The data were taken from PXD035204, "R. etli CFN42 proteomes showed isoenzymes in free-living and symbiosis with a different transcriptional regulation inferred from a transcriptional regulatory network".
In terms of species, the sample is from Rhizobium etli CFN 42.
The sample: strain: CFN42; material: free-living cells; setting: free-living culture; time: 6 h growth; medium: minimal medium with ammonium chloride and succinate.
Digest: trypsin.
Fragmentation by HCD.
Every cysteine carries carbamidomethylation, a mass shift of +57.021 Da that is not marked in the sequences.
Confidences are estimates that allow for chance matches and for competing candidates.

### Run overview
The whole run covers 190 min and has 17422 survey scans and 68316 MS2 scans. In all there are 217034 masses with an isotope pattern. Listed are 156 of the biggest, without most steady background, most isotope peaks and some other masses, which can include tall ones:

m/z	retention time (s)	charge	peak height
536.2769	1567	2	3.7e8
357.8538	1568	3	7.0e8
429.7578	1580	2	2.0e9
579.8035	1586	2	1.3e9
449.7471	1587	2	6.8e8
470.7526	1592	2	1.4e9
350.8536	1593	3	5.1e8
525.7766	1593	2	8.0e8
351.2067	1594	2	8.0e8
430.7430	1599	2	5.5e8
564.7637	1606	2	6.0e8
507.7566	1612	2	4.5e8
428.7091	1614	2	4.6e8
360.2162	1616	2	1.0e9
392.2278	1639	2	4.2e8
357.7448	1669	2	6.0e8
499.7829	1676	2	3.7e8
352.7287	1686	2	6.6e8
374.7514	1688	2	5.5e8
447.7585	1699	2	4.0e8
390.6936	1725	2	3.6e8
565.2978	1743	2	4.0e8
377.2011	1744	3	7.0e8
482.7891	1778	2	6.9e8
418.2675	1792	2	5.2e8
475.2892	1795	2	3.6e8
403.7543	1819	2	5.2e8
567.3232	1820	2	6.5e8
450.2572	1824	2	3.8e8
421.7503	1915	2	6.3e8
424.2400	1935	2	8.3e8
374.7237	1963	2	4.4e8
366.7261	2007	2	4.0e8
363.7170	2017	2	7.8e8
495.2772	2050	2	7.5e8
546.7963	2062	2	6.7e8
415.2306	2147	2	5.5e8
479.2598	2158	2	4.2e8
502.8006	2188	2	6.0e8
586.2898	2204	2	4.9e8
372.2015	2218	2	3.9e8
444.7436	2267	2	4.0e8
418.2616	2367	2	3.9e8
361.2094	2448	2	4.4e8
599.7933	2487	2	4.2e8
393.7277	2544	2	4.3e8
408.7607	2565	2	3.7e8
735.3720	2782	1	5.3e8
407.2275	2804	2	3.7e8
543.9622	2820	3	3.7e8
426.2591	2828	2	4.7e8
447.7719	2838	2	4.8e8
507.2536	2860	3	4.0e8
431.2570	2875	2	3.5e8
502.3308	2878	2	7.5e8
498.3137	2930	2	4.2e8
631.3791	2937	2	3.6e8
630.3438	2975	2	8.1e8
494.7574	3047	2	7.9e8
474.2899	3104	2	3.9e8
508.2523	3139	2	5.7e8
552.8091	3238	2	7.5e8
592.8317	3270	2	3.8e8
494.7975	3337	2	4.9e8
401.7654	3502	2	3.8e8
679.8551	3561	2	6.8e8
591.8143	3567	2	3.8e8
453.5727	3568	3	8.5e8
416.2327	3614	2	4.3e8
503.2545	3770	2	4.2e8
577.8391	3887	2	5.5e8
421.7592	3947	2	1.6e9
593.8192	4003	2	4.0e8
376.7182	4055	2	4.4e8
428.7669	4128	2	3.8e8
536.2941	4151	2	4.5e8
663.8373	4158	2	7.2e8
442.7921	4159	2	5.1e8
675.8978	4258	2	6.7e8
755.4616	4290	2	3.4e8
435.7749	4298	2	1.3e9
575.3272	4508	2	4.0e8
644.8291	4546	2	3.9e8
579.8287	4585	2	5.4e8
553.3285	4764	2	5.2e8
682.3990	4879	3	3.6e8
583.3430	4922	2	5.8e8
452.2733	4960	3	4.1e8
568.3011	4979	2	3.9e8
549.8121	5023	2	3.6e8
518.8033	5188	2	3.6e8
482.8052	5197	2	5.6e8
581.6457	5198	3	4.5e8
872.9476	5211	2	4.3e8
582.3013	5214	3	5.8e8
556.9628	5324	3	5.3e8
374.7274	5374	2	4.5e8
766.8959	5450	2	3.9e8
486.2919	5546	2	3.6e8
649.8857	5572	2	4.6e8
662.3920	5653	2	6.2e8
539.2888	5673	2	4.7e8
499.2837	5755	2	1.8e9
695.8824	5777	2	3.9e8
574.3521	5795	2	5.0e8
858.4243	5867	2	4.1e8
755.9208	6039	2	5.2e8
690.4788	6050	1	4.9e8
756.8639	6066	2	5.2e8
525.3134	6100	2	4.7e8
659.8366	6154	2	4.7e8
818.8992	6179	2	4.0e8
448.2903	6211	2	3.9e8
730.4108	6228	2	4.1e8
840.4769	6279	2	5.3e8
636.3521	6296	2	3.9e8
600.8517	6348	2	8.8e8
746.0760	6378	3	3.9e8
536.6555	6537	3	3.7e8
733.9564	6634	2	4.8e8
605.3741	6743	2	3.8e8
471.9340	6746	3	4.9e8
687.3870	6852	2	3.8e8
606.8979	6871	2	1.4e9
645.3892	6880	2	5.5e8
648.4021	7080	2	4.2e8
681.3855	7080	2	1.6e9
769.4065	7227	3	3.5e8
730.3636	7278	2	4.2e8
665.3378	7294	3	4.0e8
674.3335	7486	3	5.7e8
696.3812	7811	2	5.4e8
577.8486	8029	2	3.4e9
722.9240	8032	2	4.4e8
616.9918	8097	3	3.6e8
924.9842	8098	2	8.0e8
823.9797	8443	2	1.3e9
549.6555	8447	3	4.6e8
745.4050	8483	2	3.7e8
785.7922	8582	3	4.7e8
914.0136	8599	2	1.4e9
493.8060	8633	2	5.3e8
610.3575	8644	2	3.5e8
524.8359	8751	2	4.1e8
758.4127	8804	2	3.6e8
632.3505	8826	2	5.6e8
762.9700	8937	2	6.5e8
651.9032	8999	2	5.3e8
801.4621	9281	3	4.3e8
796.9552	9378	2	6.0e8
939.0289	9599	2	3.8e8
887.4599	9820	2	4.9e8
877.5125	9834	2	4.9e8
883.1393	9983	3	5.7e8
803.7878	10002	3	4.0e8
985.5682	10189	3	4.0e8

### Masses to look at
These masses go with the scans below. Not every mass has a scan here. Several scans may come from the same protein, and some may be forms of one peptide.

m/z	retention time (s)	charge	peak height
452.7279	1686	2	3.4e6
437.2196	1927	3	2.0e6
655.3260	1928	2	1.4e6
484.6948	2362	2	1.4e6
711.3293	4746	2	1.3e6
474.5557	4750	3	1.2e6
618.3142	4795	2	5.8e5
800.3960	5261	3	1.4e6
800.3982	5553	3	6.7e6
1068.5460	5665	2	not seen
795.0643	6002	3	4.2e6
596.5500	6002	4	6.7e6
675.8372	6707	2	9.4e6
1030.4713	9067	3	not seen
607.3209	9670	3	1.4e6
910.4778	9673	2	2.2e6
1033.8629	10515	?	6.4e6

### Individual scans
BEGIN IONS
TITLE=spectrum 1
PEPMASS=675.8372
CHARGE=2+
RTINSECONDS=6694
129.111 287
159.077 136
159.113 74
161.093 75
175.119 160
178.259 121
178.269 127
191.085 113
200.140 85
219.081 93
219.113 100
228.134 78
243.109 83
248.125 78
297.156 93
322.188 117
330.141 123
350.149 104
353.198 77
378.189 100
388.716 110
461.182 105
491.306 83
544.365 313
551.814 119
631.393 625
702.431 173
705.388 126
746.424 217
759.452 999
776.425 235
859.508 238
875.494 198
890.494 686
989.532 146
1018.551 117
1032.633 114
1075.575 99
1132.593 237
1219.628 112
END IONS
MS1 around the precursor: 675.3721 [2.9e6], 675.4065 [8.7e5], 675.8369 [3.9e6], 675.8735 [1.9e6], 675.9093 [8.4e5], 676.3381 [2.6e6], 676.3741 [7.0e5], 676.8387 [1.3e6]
Candidate peptides:
- MSGGQMGAPIVFR, probability 0.99
Source protein: Pyruvate dehydrogenase E1 component subunit beta (pdhA2, Q2K8W6)
Annotation: 759.452 is y7 | 890.494 is y8 | 631.393 is y5 | 1132.593 is y11 | 702.431 is y6 | 175.119 is y1 | 330.141 is SGGQ internal | 322.188 is y2 | 1018.551 is y9 | 191.085 is a2 | 1219.628 is y12 | 461.182 is b5 | 1075.575 is y10 | 219.081 is b2 | 243.109 is GGQ internal

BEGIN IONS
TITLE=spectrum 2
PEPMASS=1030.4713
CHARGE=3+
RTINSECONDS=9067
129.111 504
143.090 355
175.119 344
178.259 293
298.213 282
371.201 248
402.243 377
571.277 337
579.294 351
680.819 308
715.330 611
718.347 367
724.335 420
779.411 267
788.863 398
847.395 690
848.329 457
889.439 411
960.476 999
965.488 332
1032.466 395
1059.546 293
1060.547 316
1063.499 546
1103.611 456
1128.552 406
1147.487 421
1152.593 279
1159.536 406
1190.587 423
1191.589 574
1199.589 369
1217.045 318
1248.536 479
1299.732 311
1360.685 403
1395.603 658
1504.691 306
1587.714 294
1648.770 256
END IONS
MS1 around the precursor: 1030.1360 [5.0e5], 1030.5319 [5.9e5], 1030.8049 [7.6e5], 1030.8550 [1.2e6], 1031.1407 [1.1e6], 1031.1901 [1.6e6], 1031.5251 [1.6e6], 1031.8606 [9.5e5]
Candidate peptides: not identified
Some peaks fit a peptide that may have been co-isolated: LIALGDADVMVAGGTESPVSR (2+), giving 175.119 is y1 | 298.213 is b3 | 889.439 is y9 | 960.476 is y10 | 1059.546 is y11 | 1190.587 is y12

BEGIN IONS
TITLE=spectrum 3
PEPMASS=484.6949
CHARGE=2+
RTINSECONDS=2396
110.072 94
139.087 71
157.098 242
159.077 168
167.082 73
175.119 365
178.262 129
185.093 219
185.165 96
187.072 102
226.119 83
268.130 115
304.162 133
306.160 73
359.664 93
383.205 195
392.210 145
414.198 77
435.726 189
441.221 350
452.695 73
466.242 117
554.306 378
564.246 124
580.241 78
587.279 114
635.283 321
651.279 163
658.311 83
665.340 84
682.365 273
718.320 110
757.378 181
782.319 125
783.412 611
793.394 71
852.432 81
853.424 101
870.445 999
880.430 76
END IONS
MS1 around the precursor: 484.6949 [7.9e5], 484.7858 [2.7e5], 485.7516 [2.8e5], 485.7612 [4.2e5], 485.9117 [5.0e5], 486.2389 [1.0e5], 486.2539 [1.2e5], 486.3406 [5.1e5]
Candidate peptides:
- DAM[Oxidation]AEEMR, probability 0.95
Source protein: Pyruvate dehydrogenase E1 component subunit beta (pdhA2, Q2K8W6)
Annotation: 175.119 is y1 | 635.283 is y5 | 159.077 is a2 | 782.319 is y6 | 564.246 is y4 | 718.320 is y6-CH4SO | 187.072 is b2 | 306.160 is y2 | 452.695 is p-CH4SO^2

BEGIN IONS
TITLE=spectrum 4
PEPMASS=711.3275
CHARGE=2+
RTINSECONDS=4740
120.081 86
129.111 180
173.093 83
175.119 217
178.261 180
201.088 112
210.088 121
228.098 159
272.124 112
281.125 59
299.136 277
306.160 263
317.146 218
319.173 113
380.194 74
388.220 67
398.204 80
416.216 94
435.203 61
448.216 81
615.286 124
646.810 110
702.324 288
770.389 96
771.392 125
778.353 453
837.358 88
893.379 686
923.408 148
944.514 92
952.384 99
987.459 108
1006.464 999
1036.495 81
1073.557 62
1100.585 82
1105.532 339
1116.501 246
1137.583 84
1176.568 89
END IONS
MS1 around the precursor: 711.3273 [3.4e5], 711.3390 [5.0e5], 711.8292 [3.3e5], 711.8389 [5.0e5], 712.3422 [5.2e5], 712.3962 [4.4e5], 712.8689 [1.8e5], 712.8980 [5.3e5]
Candidate peptides:
- EALRDAMAEEMR, probability 0.99
Source protein: Pyruvate dehydrogenase E1 component subunit beta (pdhA2, Q2K8W6)
Annotation: 702.324 is p-H2O^2 | 306.160 is y2 | 1116.501 is b10 | 175.119 is y1 | 201.088 is b2 | 646.810 is y11^2 | 987.459 is b9 | 952.384 is y8 | 837.358 is y7 | 173.093 is a2 | 435.203 is y3
Another precursor seems to contribute: GSTAVLDGCIEGSR (2+), giving 317.146 is b4 | 319.173 is y3 | 416.216 is b5 | 448.216 is y4 | 778.353 is y7 | 893.379 is y8 | 1006.464 is y9 | 1105.532 is y10 | 1176.568 is y11

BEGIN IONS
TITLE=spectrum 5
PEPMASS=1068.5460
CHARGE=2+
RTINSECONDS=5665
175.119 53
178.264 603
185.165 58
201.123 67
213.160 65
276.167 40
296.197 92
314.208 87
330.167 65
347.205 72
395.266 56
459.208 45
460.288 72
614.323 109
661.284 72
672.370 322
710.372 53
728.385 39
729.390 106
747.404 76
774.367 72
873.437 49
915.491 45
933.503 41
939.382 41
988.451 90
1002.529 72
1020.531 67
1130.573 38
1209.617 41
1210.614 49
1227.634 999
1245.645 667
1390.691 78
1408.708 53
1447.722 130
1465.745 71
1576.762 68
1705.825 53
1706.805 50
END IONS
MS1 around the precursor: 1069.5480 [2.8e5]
Candidate peptides:
- LVTVEEGYPQSSVGTEIATR, probability 0.99
Source protein: Pyruvate dehydrogenase E1 component subunit beta (pdhA2, Q2K8W6)
Annotation: 1227.634 is y12-H2O | 1245.645 is y12 | 672.370 is y6-H2O | 1447.722 is y14-H2O | 614.323 is y12-H2O^2 | 729.390 is y7-H2O | 296.197 is b3-H2O | 314.208 is b3 | 1390.691 is y13-H2O | 747.404 is y7 | 1002.529 is y10-H2O | 460.288 is y4 | 347.205 is y3 | 1465.745 is y14 | 1576.762 is y15-H2O | 1020.531 is y10 | 201.123 is VT internal | 213.160 is b2 | 330.167 is TVE internal | 185.165 is a2 | 395.266 is b4-H2O | 710.372 is b7-H2O | 1408.708 is y13 | 175.119 is y1 | 1706.805 is y16-NH3 | 873.437 is b8-H2O | 915.491 is y9-H2O | 459.208 is TVEE internal | 933.503 is y9 | 276.167 is y2 | 728.385 is b7 | 1130.573 is y11-H2O

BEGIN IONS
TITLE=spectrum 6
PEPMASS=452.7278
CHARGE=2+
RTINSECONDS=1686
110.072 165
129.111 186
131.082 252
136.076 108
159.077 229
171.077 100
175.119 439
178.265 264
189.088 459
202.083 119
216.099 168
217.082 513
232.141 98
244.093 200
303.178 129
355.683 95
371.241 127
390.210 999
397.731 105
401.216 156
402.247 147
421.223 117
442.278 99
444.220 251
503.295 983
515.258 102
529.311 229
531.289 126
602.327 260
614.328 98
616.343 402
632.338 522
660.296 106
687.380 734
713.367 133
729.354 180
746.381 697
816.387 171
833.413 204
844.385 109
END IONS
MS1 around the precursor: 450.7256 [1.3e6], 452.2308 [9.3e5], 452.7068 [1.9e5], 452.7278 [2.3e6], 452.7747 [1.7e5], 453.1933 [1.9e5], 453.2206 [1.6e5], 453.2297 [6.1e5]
Candidate peptides:
- ASNELSQR, probability 0.99
Source protein: Methyl-accepting chemotaxis protein (mcpV2, Q2KBT7)
Annotation: 390.210 is y3 | 503.295 is y4 | 746.381 is y6 | 632.338 is y5 | 175.119 is y1 | 131.082 is a2 | 444.220 is p-NH3^2 | 159.077 is b2 | 833.413 is y7 | 244.093 is NE internal | 729.354 is y6-NH3 | 816.387 is y7-NH3 | 216.099 is SQ internal | 303.178 is y2 | 202.083 is SN internal | 614.328 is y5-H2O

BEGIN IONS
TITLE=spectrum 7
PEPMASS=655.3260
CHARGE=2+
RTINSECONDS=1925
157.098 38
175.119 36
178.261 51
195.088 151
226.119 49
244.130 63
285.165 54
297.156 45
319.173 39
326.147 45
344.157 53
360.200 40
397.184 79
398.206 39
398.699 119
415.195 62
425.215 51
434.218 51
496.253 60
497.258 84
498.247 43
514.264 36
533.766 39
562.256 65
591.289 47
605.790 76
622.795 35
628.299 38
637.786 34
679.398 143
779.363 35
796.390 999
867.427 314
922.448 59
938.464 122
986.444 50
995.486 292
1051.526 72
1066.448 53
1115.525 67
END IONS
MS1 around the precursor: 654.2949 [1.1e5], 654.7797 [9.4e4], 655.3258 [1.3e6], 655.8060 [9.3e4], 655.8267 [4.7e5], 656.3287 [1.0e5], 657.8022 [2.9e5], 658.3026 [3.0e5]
Candidate peptides:
- VGSAGAAPAMHQGR, probability 0.99
Source protein: Methyl-accepting chemotaxis protein (mcpV2, Q2KBT7)
Annotation: 796.390 is y7 | 867.427 is y8 | 995.486 is y10 | 938.464 is y9 | 398.699 is y7^2 | 497.258 is y4 | 605.790 is y13^2 | 244.130 is b3 | 496.253 is b7-H2O | 425.215 is b6-H2O | 434.218 is y8^2 | 226.119 is b3-H2O | 297.156 is b4-H2O | 498.247 is y10^2 | 360.200 is y3 | 533.766 is y11^2 | 157.098 is b2 | 628.299 is y5 | 175.119 is y1 | 514.264 is b7 | 779.363 is y7-NH3

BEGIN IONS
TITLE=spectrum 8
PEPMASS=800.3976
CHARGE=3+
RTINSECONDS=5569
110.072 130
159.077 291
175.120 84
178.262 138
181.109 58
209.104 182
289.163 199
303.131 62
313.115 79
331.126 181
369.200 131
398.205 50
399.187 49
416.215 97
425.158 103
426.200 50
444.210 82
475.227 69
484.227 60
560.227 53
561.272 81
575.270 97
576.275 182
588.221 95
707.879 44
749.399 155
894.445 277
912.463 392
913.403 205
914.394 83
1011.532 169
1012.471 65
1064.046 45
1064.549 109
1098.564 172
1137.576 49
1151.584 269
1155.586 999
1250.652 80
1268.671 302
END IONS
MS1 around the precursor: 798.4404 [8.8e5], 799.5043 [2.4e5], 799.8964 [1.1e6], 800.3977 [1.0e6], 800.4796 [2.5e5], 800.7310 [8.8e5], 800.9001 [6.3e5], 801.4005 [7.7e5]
Candidate peptides:
- HAVAM[Oxidation]MLQNHVSGLPVVDDHGR, probability 0.45
- HAVAMM[Oxidation]LQNHVSGLPVVDDHGR, probability 0.45
Source protein: Hypothetical conserved protein (RHE_PF00490, Q2JYF6)
Annotation, taking the likeliest candidate: 894.445 is y8 | 1151.584 is y11 | 209.104 is b2 | 369.200 is y3 | 110.072 is immonium H | 1064.549 is y10 | 575.270 is b10^2 | 175.120 is y1 | 1250.652 is y12 | 1012.471 is b9 | 484.227 is y4 | 181.109 is a2

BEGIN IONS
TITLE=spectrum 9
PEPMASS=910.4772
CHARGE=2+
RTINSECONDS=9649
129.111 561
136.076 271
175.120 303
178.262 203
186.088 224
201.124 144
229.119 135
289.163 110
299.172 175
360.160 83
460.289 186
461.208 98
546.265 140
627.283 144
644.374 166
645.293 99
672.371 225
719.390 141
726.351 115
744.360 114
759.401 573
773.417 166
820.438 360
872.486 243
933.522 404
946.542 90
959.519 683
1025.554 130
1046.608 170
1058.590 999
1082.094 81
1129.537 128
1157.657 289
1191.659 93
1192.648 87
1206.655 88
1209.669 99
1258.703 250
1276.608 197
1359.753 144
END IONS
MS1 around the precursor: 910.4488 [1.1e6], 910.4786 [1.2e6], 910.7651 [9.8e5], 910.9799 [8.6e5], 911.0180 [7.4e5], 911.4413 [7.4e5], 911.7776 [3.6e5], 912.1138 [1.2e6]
Candidate peptides:
- DIMTTTVVSISPDVSVR, probability 0.99
Source protein: Hypothetical conserved protein (RHE_PF00490, Q2JYF6)
Annotation: 1058.590 is y10 | 959.519 is y9 | 759.401 is y7 | 175.120 is y1 | 1157.657 is y11 | 1258.703 is y12 | 872.486 is y8 | 672.371 is y6 | 460.289 is y4 | 1359.753 is y13 | 201.124 is a2 | 229.119 is b2 | 744.360 is b7-H2O | 645.293 is b6-H2O | 461.208 is b4 | 360.160 is b3

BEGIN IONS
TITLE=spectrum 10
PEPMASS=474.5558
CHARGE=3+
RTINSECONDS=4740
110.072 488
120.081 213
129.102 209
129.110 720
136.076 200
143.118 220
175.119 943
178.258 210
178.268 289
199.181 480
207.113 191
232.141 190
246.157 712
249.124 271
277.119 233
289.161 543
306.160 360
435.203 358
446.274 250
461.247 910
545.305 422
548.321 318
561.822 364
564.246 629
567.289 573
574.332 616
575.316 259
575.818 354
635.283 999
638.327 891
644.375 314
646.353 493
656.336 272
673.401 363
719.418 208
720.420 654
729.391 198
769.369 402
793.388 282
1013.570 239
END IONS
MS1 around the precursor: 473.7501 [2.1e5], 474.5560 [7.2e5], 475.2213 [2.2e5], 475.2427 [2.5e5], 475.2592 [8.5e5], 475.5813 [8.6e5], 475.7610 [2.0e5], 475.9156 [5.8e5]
The same neutral mass as scan 4, at another charge and at about the same time. Shared peaks include that scan's y1, y2 and y3.
Candidate peptides:
- EALRDAMAEEMR, probability 0.99
Source protein: Pyruvate dehydrogenase E1 component subunit beta (pdhA2, Q2K8W6)
Annotation: 635.283 is y5 | 175.119 is y1 | 638.327 is b6-H2O | 564.246 is y4 | 567.289 is b5-H2O | 769.369 is b7-H2O | 306.160 is y2 | 435.203 is y3 | 656.336 is b6

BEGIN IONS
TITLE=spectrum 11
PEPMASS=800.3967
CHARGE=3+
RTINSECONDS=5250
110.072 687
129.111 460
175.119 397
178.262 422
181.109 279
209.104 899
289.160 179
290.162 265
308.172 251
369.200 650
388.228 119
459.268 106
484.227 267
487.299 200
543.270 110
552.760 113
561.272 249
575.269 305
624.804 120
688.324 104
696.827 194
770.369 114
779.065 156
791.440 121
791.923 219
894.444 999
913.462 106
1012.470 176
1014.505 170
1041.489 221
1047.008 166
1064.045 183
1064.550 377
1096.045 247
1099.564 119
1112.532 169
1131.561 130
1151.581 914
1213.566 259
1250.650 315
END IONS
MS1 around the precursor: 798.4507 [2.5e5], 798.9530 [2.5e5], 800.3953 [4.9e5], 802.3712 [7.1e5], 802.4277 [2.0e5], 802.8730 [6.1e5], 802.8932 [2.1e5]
Candidate peptides:
- HAVAMM[Oxidation]LQNHVSGLPVVDDHGR, probability 0.50
- HAVAM[Oxidation]MLQNHVSGLPVVDDHGR, probability 0.45
Source protein: Hypothetical conserved protein (RHE_PF00490, Q2JYF6)
Annotation, taking the likeliest candidate: 894.444 is y8 | 1151.581 is y11 | 209.104 is b2 | 110.072 is immonium H | 369.200 is y3 | 175.119 is y1 | 1064.550 is y10 | 1250.650 is y12 | 575.269 is b10^2 | 181.109 is a2 | 484.227 is y4 | 290.162 is b3-H2O | 308.172 is b3 | 1096.045 is y20^2 | 696.827 is b13^2 | 1064.045 is y20-CH4SO^2 | 1012.470 is b9 | 779.065 is p-CH4SO^3 | 1131.561 is y21^2 | 624.804 is b11^2 | 1099.564 is y21-CH4SO^2 | 770.369 is b7

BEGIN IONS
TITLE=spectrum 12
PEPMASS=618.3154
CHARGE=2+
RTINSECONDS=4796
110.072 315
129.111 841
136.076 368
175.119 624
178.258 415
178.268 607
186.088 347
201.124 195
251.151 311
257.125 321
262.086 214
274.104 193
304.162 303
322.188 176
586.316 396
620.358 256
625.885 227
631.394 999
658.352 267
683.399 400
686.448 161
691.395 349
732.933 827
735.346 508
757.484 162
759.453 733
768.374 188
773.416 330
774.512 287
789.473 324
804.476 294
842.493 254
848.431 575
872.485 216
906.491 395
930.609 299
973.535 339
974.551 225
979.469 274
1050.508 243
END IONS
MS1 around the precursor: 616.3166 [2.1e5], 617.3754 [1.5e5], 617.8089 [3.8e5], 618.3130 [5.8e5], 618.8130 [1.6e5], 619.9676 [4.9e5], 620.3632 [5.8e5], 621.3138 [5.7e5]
Relative to scan 1, the neutral mass is about 115.04 Da lighter. Shared peaks include that scan's y1, y2, y5 and y7.
Candidate peptides:
- SGGQM[Oxidation]GAPIVFR, probability 0.90
Source protein: Pyruvate dehydrogenase E1 component subunit beta (pdhA2, Q2K8W6)
Annotation: 631.394 is y5 | 759.453 is y7 | 175.119 is y1 | 586.316 is p-CH4SO^2 | 906.491 is y8 | 842.493 is y8-CH4SO | 322.188 is y2

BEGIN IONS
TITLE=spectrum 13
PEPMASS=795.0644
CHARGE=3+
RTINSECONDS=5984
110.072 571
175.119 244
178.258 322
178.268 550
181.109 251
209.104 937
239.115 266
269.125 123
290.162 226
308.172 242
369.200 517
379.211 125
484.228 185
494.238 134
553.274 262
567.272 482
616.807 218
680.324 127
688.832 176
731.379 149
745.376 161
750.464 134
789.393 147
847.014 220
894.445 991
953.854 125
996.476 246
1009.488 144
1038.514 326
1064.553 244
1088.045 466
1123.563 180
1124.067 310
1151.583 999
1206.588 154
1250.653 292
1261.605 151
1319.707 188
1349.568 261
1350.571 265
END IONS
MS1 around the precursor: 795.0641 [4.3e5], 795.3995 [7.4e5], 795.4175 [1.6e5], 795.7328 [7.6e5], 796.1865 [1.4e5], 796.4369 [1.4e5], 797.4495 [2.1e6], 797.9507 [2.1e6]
Candidate peptides:
- HAVAMMLQNHVSGLPVVDDHGR, probability 0.99
Source protein: Hypothetical conserved protein (RHE_PF00490, Q2JYF6)
Annotation: 1151.583 is y11 | 894.445 is y8 | 209.104 is b2 | 110.072 is immonium H | 369.200 is y3 | 567.272 is b10^2 | 1088.045 is y20^2 | 1038.514 is y19^2 | 1124.067 is y21^2 M+1 | 1250.653 is y12 | 181.109 is a2 | 996.476 is b9 | 1064.553 is y10 | 175.119 is y1 | 308.172 is b3 | 290.162 is b3-H2O | 616.807 is b11^2 | 484.228 is y4 | 1123.563 is y21^2 | 688.832 is b13^2 | 745.376 is b14^2 | 789.393 is p-NH3^3 | 379.211 is b4

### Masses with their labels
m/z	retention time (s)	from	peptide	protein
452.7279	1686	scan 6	ASNELSQR	mcpV2
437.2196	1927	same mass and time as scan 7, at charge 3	VGSAGAAPAMHQGR	mcpV2
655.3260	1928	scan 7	VGSAGAAPAMHQGR	mcpV2
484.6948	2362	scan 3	DAM[Oxidation]AEEMR	pdhA2
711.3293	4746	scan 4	EALRDAMAEEMR	pdhA2
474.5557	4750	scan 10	EALRDAMAEEMR	pdhA2
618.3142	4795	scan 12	SGGQM[Oxidation]GAPIVFR	pdhA2
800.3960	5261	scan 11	HAVAMM[Oxidation]LQNHVSGLPVVDDHGR (site uncertain)	Hypothetical conserved protein (Q2JYF6)
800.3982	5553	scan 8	HAVAM[Oxidation]MLQNHVSGLPVVDDHGR (site uncertain)	Hypothetical conserved protein (Q2JYF6)
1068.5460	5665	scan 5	LVTVEEGYPQSSVGTEIATR	pdhA2
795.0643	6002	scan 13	HAVAMMLQNHVSGLPVVDDHGR	Hypothetical conserved protein (Q2JYF6)
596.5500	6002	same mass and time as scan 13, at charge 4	HAVAMMLQNHVSGLPVVDDHGR	Hypothetical conserved protein (Q2JYF6)
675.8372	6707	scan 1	MSGGQMGAPIVFR	pdhA2
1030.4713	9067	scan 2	not assigned	-
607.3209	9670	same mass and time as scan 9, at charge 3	DIMTTTVVSISPDVSVR	Hypothetical conserved protein (Q2JYF6)
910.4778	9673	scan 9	DIMTTTVVSISPDVSVR	Hypothetical conserved protein (Q2JYF6)
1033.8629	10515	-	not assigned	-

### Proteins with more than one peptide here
- Scans 1, 3, 4, 5, 10 and 12: 5 peptides of Pyruvate dehydrogenase E1 component subunit beta (pdhA2, Q2K8W6). These scans cover residues 146-157, 242-254 and 395-414 of its 464 residues.
- Scans 6 and 7: 2 peptides of Methyl-accepting chemotaxis protein (mcpV2, Q2KBT7). These scans cover residues 395-402 and 625-638 of its 641 residues.
- Scans 8, 9, 11 and 13: 2 peptides of Hypothetical conserved protein (RHE_PF00490, Q2JYF6). These scans cover residues 5-43 of its 225 residues.